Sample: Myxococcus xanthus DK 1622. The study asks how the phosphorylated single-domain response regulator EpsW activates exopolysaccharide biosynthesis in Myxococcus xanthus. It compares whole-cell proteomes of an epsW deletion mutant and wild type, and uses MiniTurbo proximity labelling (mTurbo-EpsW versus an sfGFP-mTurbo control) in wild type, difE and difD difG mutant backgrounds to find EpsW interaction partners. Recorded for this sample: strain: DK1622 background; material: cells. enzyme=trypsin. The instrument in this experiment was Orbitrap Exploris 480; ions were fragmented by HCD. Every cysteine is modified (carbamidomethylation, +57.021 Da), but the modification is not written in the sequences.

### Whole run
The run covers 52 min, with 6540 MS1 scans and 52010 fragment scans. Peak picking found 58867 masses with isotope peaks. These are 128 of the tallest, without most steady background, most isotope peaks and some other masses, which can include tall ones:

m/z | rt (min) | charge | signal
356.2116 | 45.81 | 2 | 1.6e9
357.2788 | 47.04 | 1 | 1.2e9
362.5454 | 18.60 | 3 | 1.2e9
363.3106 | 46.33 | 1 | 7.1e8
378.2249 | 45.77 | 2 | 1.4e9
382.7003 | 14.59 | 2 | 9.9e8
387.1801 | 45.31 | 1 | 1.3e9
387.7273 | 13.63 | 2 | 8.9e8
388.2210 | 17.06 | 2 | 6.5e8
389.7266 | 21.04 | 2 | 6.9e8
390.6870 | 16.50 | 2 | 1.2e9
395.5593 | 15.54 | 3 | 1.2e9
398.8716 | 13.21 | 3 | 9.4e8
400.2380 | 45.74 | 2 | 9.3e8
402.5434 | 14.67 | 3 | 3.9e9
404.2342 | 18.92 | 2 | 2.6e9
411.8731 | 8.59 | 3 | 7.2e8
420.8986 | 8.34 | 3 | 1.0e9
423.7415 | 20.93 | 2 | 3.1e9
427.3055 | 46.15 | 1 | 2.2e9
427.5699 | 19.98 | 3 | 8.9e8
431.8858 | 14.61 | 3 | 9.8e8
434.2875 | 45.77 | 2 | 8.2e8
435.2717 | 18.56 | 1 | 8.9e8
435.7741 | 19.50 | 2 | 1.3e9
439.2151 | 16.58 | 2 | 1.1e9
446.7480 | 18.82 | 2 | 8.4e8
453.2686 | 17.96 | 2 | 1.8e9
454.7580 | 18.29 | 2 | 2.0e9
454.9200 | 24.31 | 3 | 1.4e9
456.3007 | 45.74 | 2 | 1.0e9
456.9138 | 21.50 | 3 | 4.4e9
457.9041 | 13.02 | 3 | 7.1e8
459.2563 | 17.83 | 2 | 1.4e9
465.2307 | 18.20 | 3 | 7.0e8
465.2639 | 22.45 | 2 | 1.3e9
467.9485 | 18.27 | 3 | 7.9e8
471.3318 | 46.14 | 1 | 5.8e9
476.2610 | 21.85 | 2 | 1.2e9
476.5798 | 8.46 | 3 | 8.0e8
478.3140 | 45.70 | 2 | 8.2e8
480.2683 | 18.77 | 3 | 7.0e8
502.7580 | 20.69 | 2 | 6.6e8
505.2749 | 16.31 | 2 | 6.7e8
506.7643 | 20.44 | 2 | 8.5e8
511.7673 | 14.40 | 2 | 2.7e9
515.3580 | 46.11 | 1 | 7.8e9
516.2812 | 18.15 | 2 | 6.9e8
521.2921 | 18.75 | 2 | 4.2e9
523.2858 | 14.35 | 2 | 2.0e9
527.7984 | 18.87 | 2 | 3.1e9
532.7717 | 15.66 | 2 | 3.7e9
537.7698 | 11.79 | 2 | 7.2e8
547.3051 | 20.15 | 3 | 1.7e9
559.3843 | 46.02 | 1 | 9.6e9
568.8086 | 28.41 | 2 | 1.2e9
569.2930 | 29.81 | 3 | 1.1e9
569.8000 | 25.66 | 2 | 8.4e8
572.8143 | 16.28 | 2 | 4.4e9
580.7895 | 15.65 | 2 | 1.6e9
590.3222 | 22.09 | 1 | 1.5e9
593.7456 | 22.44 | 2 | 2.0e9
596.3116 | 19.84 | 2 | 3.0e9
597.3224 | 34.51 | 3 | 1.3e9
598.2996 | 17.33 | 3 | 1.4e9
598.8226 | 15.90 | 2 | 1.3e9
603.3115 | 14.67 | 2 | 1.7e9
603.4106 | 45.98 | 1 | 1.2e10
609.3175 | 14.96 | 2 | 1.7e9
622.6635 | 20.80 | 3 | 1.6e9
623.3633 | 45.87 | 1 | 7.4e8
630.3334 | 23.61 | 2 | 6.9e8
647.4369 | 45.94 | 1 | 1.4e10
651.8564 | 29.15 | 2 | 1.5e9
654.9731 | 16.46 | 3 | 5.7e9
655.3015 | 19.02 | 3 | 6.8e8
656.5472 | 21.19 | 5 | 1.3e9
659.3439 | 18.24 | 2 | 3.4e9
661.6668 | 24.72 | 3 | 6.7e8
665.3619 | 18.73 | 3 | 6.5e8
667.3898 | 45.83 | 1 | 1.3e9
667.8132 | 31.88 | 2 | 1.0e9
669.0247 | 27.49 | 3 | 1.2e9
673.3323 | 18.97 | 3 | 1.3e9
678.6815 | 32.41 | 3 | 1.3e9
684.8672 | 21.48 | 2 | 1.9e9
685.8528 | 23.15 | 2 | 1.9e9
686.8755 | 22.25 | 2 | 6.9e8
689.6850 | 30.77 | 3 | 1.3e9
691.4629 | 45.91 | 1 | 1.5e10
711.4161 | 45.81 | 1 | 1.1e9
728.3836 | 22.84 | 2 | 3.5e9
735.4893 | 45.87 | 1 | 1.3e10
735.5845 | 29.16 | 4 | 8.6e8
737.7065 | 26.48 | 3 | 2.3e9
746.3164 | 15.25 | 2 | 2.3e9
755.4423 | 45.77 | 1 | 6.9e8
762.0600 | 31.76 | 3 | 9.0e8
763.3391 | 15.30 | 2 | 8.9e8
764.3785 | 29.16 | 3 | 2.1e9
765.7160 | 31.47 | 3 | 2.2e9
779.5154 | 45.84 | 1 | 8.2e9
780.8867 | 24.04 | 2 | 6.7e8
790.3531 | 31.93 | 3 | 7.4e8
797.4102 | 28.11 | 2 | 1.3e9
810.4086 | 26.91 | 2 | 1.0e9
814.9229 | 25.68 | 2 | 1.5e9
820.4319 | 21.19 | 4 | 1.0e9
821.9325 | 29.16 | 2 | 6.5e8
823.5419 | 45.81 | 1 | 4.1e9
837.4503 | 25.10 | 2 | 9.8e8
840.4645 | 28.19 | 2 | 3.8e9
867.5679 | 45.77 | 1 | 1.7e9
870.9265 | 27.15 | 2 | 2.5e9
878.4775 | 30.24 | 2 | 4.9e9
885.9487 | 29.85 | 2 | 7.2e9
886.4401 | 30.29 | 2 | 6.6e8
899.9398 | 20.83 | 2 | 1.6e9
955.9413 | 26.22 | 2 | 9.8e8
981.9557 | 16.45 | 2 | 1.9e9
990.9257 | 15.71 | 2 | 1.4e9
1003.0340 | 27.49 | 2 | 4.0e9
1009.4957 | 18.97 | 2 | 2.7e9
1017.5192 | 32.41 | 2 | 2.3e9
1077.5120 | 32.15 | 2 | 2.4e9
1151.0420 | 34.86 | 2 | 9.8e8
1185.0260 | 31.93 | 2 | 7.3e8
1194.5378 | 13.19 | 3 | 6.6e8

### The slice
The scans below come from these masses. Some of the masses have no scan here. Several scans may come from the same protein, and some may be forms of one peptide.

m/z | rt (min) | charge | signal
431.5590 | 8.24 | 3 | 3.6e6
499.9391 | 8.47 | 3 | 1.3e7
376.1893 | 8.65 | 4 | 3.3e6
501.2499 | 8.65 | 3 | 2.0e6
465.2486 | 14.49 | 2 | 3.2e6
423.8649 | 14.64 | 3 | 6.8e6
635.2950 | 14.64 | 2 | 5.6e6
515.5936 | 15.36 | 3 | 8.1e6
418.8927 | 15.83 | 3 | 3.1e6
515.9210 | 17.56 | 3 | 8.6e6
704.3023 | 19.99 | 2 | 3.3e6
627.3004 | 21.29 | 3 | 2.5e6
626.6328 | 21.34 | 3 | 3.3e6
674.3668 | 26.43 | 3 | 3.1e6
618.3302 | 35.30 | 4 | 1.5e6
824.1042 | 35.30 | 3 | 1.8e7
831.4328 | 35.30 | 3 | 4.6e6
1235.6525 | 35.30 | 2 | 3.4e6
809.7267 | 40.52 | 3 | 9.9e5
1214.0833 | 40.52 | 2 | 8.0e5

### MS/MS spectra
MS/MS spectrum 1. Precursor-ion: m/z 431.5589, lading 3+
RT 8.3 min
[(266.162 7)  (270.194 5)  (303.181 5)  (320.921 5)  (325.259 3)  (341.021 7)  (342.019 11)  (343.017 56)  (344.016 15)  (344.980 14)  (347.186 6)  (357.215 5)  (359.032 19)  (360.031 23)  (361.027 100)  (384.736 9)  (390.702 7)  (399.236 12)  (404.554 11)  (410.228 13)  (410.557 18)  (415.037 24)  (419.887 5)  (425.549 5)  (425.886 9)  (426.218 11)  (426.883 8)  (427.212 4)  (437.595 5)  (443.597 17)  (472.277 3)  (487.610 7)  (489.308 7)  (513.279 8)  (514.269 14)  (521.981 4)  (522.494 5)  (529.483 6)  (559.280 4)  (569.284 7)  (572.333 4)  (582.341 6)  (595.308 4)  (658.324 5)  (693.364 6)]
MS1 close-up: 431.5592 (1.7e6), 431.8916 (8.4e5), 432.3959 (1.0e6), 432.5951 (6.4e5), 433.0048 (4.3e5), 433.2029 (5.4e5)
Candidates:
1. RIENSGM(ox)DKVK: 0.90
From: DNA-directed RNA polymerase subunit beta' (rpoC, Q1D7U2)
Explained peaks: 489.308 [y4]; 693.364 [y6]; 347.186 [y6++]; 390.702 [y7++]; 270.194 [b2]; 399.236 [b3]; 513.279 [b4]; 472.277 [y4-NH3]; 410.228 [parent-CH4SO+++]; 425.886 [parent-NH3+++]; 426.218 [parent-NH3+++ 13C]

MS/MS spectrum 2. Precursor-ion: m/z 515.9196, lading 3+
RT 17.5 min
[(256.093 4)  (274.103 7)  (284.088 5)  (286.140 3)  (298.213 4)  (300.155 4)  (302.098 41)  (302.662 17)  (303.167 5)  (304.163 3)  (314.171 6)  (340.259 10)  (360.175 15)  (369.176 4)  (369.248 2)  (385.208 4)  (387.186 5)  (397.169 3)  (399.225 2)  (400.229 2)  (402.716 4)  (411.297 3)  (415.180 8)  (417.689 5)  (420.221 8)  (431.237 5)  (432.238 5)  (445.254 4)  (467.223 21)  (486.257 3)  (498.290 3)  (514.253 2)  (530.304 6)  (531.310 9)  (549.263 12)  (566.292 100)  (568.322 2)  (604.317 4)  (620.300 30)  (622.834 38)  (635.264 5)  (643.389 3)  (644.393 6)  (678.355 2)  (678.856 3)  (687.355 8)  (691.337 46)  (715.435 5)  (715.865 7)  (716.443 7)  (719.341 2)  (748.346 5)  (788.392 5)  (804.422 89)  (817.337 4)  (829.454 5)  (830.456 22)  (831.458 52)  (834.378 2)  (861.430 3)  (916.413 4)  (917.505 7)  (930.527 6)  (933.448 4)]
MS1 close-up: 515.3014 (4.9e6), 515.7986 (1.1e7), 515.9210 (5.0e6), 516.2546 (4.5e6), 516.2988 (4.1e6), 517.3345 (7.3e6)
Candidates:
1. N(deam)GEIVVVDDSGRER: 0.99
From: DNA-directed RNA polymerase subunit beta' (rpoC, Q1D7U2)
Explained peaks: 304.163 [y2]; 604.317 [y5]; 302.662 [y5++]; 719.341 [y6]; 360.175 [y6++]; 834.378 [y7]; 417.689 [y7++]; 467.223 [y8++]; 566.292 [y10++]; 622.834 [y11++]; 687.355 [y12++]; 715.865 [y13++]; 302.098 [b3]; 415.180 [b4]; 514.253 [b5]; 817.337 [y7-NH3]; 916.413 [y8-NH3]; 678.355 [y12-H2O++]; 284.088 [b3-H2O]; 397.169 [b4-H2O]; 274.103 [a3]; 387.186 [a4]; 486.257 [a5]; 298.213 [int VVV]; 300.155 [int GEI]; 314.171 [int VVD]; 399.225 [int GEIV]; 411.297 [int IVVV]; 678.856 [y12-H2O++ 13C]

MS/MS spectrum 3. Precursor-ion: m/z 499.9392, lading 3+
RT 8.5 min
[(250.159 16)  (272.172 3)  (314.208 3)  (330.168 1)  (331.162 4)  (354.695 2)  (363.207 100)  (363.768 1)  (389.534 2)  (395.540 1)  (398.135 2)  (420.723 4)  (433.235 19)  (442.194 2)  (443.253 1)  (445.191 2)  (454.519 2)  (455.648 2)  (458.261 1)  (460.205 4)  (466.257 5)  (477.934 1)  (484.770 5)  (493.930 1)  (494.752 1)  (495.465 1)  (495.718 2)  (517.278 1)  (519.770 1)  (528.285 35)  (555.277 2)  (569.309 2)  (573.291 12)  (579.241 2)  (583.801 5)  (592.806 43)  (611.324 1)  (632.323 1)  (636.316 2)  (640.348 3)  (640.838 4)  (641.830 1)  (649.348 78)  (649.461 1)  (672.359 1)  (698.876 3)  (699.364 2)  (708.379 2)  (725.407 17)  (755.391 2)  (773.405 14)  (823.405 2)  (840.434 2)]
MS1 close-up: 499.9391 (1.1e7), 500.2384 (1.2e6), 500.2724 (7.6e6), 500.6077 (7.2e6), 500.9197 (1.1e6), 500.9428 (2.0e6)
Candidates:
1. TVIESKDPEARPR: 0.99
From: DNA-directed RNA polymerase subunit beta' (rpoC, Q1D7U2)
Explained peaks: 272.172 [y2]; 250.159 [y4++]; 725.407 [y6]; 363.207 [y6++]; 840.434 [y7]; 420.723 [y7++]; 484.770 [y8++]; 528.285 [y9++]; 592.806 [y10++]; 395.540 [y10+++]; 649.348 [y11++]; 433.235 [y11+++]; 698.876 [y12++]; 466.257 [y12+++]; 314.208 [b3]; 443.253 [b4]; 773.405 [b7]; 611.324 [y5-NH3]; 708.379 [y6-NH3]; 354.695 [y6-NH3++]; 823.405 [y7-NH3]; 519.770 [y9-NH3++]; 583.801 [y10-H2O++]; 640.348 [y11-H2O++]; 640.838 [y11-NH3++]; 755.391 [b7-H2O]; 330.168 [int IES]; 331.162 [int SKD]; 458.261 [int IESK]; 460.205 [int ESKD]

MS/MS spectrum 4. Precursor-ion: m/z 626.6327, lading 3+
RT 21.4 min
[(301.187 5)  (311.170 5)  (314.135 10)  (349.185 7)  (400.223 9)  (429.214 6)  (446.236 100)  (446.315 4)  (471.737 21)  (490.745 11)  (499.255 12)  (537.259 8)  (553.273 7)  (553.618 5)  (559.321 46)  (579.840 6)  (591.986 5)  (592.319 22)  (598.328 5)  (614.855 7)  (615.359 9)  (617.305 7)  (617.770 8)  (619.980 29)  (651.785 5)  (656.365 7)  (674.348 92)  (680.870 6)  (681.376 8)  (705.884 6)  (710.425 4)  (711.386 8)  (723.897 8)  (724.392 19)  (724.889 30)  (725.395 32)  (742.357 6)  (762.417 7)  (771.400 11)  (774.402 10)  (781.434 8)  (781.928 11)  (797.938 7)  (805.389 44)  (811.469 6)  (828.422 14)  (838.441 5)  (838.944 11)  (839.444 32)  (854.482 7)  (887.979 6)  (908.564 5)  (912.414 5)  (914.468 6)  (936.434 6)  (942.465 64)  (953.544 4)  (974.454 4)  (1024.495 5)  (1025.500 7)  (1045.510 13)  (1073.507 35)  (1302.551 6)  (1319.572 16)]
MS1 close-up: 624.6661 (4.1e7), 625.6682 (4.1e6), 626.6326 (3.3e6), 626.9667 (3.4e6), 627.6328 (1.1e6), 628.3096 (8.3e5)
Candidates:
1. VTIRDAN(deam)GNMMDLPSSR: 0.95
From: DNA-directed RNA polymerase subunit beta' (rpoC, Q1D7U2)
Explained peaks: 349.185 [y3]; 446.236 [y4]; 559.321 [y5]; 674.348 [y6]; 805.389 [y7]; 936.434 [y8]; 771.400 [b7]; 828.422 [b8]; 942.465 [b9]; 471.737 [b9++]; 1073.507 [b10]; 537.259 [b10++]; 1319.572 [b12]; 429.214 [y4-NH3]; 1302.551 [b12-NH3]; 914.468 [a9]; 1045.510 [a10]

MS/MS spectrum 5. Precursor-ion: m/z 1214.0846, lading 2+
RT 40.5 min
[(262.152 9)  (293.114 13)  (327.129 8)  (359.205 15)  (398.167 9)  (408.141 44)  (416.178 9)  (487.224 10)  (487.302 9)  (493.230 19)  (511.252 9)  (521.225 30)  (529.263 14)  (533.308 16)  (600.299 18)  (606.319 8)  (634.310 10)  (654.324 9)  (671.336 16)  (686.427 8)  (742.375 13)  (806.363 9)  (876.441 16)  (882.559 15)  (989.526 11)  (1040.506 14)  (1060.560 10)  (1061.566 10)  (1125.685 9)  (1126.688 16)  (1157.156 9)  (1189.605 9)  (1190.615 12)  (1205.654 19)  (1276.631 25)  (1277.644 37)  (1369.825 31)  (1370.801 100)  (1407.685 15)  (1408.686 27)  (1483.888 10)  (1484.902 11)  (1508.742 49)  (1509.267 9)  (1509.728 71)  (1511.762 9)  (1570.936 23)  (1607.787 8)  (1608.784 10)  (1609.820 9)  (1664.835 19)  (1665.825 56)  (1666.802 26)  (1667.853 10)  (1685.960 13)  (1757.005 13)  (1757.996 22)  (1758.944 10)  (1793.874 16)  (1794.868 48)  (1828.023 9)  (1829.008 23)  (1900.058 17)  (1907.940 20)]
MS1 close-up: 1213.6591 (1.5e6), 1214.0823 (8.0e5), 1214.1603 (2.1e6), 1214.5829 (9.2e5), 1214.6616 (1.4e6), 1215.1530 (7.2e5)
Candidates:
1. YEDIIEGVTMSEALDEVTGLSR: 0.99
From: DNA-directed RNA polymerase subunit beta' (rpoC, Q1D7U2)
Explained peaks: 262.152 [y2]; 533.308 [y5]; 876.441 [y8]; 989.526 [y9]; 1060.560 [y10]; 1189.605 [y11]; 1276.631 [y12]; 1407.685 [y13]; 1508.742 [y14]; 1607.787 [y15]; 1664.835 [y16]; 1793.874 [y17]; 293.114 [b2]; 408.141 [b3]; 521.225 [b4]; 634.310 [b5]; 493.230 [a4]; 606.319 [a5]; 1061.566 [y10 13C]; 1190.615 [y11 13C]; 1277.644 [y12 13C]; 1608.784 [y15 13C]
Looks chimeric with: DAASALAAADSLPFPFPVVVKPSR, charge 2, m/z 1213.66; its peaks: 359.205 [y3]; 416.178 [b5]; 487.302 [y4]; 529.263 [b6]; 600.299 [b7]; 671.336 [b8]; 742.375 [b9]; 1125.685 [y10]

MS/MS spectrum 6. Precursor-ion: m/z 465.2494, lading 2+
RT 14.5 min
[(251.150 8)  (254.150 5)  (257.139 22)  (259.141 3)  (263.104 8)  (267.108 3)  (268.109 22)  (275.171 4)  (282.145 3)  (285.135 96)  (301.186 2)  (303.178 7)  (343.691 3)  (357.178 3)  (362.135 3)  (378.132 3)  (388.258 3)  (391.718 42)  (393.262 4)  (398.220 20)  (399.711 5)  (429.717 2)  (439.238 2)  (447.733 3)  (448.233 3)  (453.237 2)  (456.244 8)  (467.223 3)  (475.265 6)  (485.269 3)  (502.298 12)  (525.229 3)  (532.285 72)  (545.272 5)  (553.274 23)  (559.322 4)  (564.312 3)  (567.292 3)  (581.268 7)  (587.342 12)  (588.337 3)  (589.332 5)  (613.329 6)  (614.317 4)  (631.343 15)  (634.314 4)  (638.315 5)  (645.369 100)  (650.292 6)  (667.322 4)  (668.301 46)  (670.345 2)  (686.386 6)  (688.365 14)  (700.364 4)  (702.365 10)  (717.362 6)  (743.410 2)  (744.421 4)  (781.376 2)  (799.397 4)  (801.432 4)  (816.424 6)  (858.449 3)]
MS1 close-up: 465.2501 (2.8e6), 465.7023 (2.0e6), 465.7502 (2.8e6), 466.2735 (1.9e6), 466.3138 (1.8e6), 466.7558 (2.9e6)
Candidates:
1. FHIGGAATR: 0.95
From: DNA-directed RNA polymerase subunit beta' (rpoC, Q1D7U2)
Explained peaks: 475.265 [y5]; 532.285 [y6]; 645.369 [y7]; 391.718 [y8++]; 285.135 [b2]; 398.220 [b3]; 259.141 [y2-NH3]; 257.139 [a2]; 456.244 [parent-H2O++]; 251.150 [int HI]

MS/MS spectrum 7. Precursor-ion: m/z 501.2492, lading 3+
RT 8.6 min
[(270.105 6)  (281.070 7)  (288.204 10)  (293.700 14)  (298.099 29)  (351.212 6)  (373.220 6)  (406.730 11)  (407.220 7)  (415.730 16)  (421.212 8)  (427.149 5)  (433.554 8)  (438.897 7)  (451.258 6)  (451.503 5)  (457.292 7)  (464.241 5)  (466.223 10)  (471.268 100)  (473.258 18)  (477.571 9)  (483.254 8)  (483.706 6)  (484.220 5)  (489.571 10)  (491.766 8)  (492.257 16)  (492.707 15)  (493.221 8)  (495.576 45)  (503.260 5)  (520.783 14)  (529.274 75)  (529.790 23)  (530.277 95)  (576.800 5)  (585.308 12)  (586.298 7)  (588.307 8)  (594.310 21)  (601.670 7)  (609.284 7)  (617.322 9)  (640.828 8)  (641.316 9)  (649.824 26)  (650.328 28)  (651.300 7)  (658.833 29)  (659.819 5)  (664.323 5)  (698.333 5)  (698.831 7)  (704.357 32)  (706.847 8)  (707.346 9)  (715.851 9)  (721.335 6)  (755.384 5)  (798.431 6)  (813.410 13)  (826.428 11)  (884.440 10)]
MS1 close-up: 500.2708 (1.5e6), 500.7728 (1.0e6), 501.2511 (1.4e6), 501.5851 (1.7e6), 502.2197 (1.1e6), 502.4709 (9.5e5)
Candidates:
1. ANEEIDEDRVRR: 0.99
From: DNA-directed RNA polymerase subunit beta' (rpoC, Q1D7U2)
Explained peaks: 293.700 [y4++]; 351.212 [y5++]; 415.730 [y6++]; 529.790 [y8++]; 594.310 [y9++]; 658.833 [y10++]; 715.851 [y11++]; 477.571 [y11+++]; 664.323 [b11++]; 406.730 [y6-H2O++]; 407.220 [y6-NH3++]; 464.241 [y7-H2O++]; 520.783 [y8-H2O++]; 585.308 [y9-H2O++]; 649.824 [y10-H2O++]; 650.328 [y10-NH3++]; 706.847 [y11-H2O++]; 707.346 [y11-NH3++]; 298.099 [b3-NH3]; 427.149 [b4-NH3]; 495.576 [parent-NH3+++]

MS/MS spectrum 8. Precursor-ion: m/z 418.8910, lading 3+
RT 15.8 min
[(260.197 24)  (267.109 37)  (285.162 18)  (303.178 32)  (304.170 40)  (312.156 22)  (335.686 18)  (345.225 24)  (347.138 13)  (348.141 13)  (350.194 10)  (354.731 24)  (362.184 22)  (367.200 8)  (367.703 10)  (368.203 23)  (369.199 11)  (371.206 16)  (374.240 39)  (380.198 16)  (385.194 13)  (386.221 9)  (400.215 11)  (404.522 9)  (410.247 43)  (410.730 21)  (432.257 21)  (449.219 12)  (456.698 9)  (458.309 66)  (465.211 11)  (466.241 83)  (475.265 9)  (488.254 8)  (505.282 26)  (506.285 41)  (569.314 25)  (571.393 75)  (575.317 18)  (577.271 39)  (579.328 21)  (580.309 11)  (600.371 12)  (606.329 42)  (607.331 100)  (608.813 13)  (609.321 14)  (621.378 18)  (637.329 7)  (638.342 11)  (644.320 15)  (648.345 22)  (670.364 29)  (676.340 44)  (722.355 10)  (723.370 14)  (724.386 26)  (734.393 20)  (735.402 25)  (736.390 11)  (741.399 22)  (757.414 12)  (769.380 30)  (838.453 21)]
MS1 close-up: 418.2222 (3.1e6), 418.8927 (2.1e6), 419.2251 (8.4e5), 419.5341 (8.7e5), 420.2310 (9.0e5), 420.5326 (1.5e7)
Candidates:
1. ERYQVIYGAR: 0.95
From: DNA-directed RNA polymerase subunit beta' (rpoC, Q1D7U2)
Explained peaks: 303.178 [y3]; 466.241 [y4]; 579.328 [y5]; 449.219 [b3]; 577.271 [b4]; 676.340 [b5]; 648.345 [a5]

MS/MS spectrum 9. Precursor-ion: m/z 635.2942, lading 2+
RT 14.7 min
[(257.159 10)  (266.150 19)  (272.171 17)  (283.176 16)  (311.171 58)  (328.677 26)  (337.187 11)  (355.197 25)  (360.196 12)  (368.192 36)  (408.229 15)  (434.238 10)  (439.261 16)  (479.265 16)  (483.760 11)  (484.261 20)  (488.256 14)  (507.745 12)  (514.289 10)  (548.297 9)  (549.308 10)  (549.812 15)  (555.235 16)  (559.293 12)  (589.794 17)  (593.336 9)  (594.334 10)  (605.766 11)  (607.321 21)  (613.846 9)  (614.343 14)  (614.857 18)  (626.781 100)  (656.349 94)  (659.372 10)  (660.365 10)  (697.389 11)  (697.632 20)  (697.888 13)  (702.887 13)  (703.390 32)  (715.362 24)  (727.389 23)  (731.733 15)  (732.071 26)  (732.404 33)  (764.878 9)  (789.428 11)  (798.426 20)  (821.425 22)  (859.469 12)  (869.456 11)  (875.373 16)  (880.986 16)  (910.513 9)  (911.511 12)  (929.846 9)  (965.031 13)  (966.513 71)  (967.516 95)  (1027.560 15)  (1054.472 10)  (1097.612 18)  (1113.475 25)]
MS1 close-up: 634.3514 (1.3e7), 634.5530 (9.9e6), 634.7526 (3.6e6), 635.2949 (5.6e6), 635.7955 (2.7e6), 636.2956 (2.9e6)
Candidates:
1. RGICVECYGR: 0.90
From: DNA-directed RNA polymerase subunit beta' (rpoC, Q1D7U2)
Explained peaks: 555.235 [y4]; 1113.475 [y9]; 715.362 [b6]; 875.373 [b7]; 626.781 [parent-NH3++]
Looks chimeric with: AAPAAPAAQPKPPAPAPEKPAAAKPAAAPAQAGGR, charge 5, m/z 633.95; its peaks: 311.171 [b4]; 360.196 [y4]; 479.265 [b6]; 488.256 [y5]; 559.293 [y6]; 656.349 [y7]; 727.389 [y8]; 798.426 [y9]; 869.456 [y10]; 966.513 [y11]

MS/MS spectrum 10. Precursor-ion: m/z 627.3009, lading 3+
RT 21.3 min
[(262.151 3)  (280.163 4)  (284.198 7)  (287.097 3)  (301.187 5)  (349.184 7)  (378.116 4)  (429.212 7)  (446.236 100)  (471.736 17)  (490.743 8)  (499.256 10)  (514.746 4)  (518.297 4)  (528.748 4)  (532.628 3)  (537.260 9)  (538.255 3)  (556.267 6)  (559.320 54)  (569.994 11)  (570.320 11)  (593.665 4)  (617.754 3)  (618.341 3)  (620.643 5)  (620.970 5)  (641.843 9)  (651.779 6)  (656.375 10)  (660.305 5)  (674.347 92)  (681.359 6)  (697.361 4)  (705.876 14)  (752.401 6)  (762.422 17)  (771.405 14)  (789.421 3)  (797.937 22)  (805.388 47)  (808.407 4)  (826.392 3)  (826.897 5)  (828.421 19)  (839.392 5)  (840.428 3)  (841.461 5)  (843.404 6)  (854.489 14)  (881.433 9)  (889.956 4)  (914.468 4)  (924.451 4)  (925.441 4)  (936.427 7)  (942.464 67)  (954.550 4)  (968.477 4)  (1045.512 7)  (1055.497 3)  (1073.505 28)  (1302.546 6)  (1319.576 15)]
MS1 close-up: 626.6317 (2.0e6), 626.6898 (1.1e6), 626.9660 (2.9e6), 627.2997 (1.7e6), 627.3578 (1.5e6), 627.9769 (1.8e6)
Candidates:
1. VTIRDAN(deam)GNMMDLPSSR via the M+2 peak: 0.90
From: DNA-directed RNA polymerase subunit beta' (rpoC, Q1D7U2)
Explained peaks: 262.151 [y2]; 349.184 [y3]; 446.236 [y4]; 559.320 [y5]; 280.163 [y5++]; 674.347 [y6]; 805.388 [y7]; 936.427 [y8]; 839.392 [y15++]; 656.375 [b6]; 771.405 [b7]; 828.421 [b8]; 942.464 [b9]; 471.736 [b9++]; 1073.505 [b10]; 537.260 [b10++]; 1319.576 [b12]; 429.212 [y4-NH3]; 924.451 [b9-H2O]; 925.441 [b9-NH3]; 1055.497 [b10-H2O]; 528.748 [b10-NH3++]; 1302.546 [b12-NH3]; 651.779 [b12-NH3++]; 914.468 [a9]; 1045.512 [a10]; 287.097 [int N(deam)GN]; 378.116 [int MMD]

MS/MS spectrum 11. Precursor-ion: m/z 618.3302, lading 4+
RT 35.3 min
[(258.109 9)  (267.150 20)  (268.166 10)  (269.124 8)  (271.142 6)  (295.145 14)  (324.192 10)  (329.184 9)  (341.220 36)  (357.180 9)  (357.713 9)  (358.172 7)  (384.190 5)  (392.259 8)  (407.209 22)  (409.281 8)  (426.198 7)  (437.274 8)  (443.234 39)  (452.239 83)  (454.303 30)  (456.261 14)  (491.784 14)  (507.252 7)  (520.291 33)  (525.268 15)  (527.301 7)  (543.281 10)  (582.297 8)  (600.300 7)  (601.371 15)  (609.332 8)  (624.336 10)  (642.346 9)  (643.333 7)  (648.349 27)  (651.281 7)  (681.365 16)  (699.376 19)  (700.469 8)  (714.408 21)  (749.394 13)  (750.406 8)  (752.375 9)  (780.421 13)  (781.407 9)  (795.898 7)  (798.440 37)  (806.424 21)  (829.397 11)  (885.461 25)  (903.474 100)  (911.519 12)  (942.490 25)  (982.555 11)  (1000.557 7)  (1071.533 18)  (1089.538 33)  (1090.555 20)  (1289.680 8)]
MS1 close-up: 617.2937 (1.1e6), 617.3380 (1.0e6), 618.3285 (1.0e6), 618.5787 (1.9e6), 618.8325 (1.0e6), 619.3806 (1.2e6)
Candidates:
1. VSVGEAVGVIAAQSIGEPGTQLTMR: 0.99
From: DNA-directed RNA polymerase subunit beta' (rpoC, Q1D7U2)
Explained peaks: 407.209 [y3]; 520.291 [y4]; 648.349 [y5]; 749.394 [y6]; 806.424 [y7]; 903.474 [y8]; 452.239 [y8++]; 1089.538 [y10]; 543.281 [b6]; 642.346 [b7]; 699.376 [b8]; 798.440 [b9]; 911.519 [b10]; 982.555 [b11]; 885.461 [y8-H2O]; 443.234 [y8-H2O++]; 1071.533 [y10-H2O]; 268.166 [b3-H2O]; 525.268 [b6-H2O]; 624.336 [b7-H2O]; 681.365 [b8-H2O]; 780.421 [b9-H2O]; 258.109 [int GEA]; 271.142 [int AAQ]; 329.184 [int QSI]; 341.220 [int GVIA]; 357.180 [int VGEA]; 358.172 [int AAQS]; 384.190 [int PGTQ]

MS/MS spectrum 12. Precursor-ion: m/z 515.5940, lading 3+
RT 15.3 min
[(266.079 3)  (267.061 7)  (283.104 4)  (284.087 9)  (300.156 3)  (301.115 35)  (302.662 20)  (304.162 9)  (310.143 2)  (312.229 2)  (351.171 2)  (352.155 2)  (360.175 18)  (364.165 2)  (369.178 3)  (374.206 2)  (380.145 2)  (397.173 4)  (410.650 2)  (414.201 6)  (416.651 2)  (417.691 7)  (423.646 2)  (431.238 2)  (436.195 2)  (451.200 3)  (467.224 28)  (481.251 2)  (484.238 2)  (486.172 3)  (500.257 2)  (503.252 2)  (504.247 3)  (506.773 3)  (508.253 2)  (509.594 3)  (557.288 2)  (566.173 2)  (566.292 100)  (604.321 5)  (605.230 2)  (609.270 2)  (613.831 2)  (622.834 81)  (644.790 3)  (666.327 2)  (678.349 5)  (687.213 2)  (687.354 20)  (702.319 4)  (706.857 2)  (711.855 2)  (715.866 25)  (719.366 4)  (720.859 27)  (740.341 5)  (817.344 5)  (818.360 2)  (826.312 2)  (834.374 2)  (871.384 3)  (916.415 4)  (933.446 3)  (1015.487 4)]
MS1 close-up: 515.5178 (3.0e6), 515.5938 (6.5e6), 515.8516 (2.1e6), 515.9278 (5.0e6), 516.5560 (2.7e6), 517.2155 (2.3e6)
Relative to scan 2, this peptide measures about 0.98 Da lighter. Recurring here: scan 2's y6++, y7, y7++, y8++, y10++, y11++, y12++ and y13++. Shifted by that mass: that scan's b3 to 301.115, b4 to 414.201.
Candidates:
1. NGEIVVVDDSGRER: 0.99
From: DNA-directed RNA polymerase subunit beta' (rpoC, Q1D7U2)
Explained peaks: 304.162 [y2]; 604.321 [y5]; 302.662 [y5++]; 360.175 [y6++]; 834.374 [y7]; 417.691 [y7++]; 933.446 [y8]; 467.224 [y8++]; 566.292 [y10++]; 622.834 [y11++]; 687.354 [y12++]; 715.866 [y13++]; 301.115 [b3]; 414.201 [b4]; 500.257 [y4-NH3]; 702.319 [y6-NH3]; 351.171 [y6-H2O++]; 817.344 [y7-NH3]; 916.415 [y8-NH3]; 1015.487 [y9-NH3]; 557.288 [y10-H2O++]; 613.831 [y11-H2O++]; 678.349 [y12-H2O++]; 706.857 [y13-H2O++]; 283.104 [b3-H2O]; 284.087 [b3-NH3]; 397.173 [b4-NH3]; 509.594 [parent-H2O+++]; 300.156 [int GEI]; 312.229 [int IVV]

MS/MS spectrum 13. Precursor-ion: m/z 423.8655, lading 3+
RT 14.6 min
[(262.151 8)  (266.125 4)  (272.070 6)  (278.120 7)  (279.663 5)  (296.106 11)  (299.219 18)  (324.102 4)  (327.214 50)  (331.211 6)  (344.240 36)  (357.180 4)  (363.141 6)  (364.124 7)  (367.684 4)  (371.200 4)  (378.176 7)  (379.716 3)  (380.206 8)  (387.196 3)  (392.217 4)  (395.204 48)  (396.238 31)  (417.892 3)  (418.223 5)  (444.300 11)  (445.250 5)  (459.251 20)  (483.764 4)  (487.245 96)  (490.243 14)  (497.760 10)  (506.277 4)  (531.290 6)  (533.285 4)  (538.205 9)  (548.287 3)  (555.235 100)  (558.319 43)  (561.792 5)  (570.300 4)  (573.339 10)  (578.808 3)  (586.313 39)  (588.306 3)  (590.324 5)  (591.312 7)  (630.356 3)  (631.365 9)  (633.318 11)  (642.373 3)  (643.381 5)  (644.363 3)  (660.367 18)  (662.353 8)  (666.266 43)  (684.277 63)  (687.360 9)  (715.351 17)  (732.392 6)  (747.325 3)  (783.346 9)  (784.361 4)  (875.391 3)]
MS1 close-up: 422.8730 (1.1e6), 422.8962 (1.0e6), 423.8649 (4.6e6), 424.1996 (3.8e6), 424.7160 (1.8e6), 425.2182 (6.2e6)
Same neutral mass as scan 9, at another charge and at about the same time. The peaks in common include scan 9's b6, b7 and y4.
Candidates:
1. RGICVECYGR: 0.99
From: DNA-directed RNA polymerase subunit beta' (rpoC, Q1D7U2)
Explained peaks: 395.204 [y3]; 555.235 [y4]; 278.120 [y4++]; 684.277 [y5]; 783.346 [y6]; 327.214 [b3]; 487.245 [b4]; 586.313 [b5]; 715.351 [b6]; 875.391 [b7]; 378.176 [y3-NH3]; 538.205 [y4-NH3]; 666.266 [y5-H2O]; 299.219 [a3]; 459.251 [a4]; 558.319 [a5]; 687.360 [a6]; 296.106 [int CY-CO]; 324.102 [int CY]

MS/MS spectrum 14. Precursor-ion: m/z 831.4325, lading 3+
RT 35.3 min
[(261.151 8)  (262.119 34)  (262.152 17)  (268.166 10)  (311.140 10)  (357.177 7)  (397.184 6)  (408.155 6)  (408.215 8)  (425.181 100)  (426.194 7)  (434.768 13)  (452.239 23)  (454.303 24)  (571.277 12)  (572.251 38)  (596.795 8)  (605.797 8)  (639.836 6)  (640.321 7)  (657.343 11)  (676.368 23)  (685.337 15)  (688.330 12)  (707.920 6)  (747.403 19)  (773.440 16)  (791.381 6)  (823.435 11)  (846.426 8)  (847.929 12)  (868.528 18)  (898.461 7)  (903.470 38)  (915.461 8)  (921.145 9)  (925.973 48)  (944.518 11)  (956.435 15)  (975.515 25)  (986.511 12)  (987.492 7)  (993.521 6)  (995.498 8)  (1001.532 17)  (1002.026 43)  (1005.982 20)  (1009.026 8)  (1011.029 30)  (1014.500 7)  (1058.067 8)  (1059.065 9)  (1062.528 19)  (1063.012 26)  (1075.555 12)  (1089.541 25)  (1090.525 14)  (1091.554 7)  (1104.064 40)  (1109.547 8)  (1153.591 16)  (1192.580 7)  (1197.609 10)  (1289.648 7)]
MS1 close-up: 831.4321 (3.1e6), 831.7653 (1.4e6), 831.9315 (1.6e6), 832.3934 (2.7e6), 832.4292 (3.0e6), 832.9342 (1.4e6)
Candidates: not identified

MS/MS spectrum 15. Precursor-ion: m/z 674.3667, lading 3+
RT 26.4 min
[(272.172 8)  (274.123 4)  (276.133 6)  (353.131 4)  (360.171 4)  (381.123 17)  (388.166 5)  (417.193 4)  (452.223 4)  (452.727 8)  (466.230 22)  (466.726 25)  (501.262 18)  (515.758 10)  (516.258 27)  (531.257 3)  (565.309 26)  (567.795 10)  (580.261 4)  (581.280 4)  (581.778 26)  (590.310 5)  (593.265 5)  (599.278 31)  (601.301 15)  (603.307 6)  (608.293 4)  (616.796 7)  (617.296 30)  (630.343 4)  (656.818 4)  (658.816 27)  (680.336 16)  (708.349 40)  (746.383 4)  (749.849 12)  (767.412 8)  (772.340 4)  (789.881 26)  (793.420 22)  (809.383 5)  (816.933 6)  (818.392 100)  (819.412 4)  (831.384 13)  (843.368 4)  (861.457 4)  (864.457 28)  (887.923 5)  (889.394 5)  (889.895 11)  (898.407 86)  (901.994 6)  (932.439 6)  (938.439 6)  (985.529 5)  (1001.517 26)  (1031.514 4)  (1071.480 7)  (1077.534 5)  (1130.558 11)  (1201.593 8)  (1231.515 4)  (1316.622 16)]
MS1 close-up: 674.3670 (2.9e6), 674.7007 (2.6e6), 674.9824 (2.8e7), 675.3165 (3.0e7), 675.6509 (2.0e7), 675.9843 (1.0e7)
Candidates:
1. FAGLVTVQKTDGTLVAMNR: 0.90
From: DNA-directed RNA polymerase subunit beta' (rpoC, Q1D7U2)
Explained peaks: 590.310 [y5]; 861.457 [y8]; 1077.534 [y10]; 603.307 [y11++]; 767.412 [y14++]; 816.933 [y15++]; 901.994 [y17++]; 276.133 [b3]
Looks chimeric with: GGICGYVDAEHALDVGYAR, charge 3, m/z 674.98; its peaks: 388.166 [b4]; 565.309 [y5]; 680.336 [y6]; 793.420 [y7]; 864.457 [y8]; 1001.517 [y9]; 1130.558 [y10]; 1201.593 [y11]; 1316.622 [y12]

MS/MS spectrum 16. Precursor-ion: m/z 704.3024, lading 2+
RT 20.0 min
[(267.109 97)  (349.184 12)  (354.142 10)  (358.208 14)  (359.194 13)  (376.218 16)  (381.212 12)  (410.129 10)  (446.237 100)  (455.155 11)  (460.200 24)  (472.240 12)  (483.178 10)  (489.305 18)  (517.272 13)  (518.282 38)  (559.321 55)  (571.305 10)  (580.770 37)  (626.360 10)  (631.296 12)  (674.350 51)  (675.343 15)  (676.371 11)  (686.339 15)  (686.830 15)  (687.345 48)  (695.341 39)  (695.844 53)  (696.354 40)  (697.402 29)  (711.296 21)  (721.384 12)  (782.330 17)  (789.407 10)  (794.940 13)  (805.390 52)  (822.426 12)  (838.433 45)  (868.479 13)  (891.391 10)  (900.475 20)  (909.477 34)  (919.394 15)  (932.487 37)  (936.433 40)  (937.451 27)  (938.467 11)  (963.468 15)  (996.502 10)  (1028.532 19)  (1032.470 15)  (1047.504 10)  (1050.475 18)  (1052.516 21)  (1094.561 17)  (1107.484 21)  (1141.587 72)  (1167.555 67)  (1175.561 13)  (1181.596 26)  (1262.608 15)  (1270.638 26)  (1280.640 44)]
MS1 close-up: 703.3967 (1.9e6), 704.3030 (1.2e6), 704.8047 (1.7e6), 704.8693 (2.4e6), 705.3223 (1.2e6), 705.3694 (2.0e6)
Relative to scan 4, the neutral mass is about 470.29 Da lighter. Shared peaks include scan 4's y3, y4, y5, y6, y7 and y8.
Candidates:
1. DANGNMMDLPSSR: 0.99
From: DNA-directed RNA polymerase subunit beta' (rpoC, Q1D7U2)
Explained peaks: 349.184 [y3]; 446.237 [y4]; 559.321 [y5]; 674.350 [y6]; 805.390 [y7]; 936.433 [y8]; 1050.475 [y9]; 1032.470 [y9-H2O]; 455.155 [b5-NH3]

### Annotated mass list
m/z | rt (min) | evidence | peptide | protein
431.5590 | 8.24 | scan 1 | RIENSGM(ox)DKVK | rpoC
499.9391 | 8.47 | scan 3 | TVIESKDPEARPR | rpoC
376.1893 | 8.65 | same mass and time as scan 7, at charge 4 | ANEEIDEDRVRR | rpoC
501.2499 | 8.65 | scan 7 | ANEEIDEDRVRR | rpoC
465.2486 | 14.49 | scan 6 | FHIGGAATR | rpoC
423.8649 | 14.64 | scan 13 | RGICVECYGR | rpoC
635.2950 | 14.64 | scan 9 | RGICVECYGR | rpoC
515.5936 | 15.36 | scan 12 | NGEIVVVDDSGRER | rpoC
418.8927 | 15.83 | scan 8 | ERYQVIYGAR | rpoC
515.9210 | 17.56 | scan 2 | N(deam)GEIVVVDDSGRER | rpoC
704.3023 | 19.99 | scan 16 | DANGNMMDLPSSR | rpoC
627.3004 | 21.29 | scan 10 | VTIRDAN(deam)GNMMDLPSSR via the M+2 peak | rpoC
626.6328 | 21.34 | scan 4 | VTIRDAN(deam)GNMMDLPSSR | rpoC
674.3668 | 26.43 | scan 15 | FAGLVTVQKTDGTLVAMNR | rpoC
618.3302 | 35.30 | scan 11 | VSVGEAVGVIAAQSIGEPGTQLTMR | rpoC
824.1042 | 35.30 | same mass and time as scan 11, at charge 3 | VSVGEAVGVIAAQSIGEPGTQLTMR | rpoC
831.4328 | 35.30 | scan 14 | unknown | -
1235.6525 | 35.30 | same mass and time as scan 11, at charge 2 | VSVGEAVGVIAAQSIGEPGTQLTMR | rpoC
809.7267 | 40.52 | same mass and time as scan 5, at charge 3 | YEDIIEGVTMSEALDEVTGLSR | rpoC
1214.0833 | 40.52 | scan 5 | YEDIIEGVTMSEALDEVTGLSR | rpoC

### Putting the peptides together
- Scans 1, 2, 3, 4, 5, 6, 7, 8, 9, 10, 11, 12, 13, 15 and 16: 12 peptides of DNA-directed RNA polymerase subunit beta' (rpoC, Q1D7U2). These scans cover residues 851-872, 883-892, 900-924, 926-934, 951-993, 1028-1049 and 1051-1080 of its 1403 residues.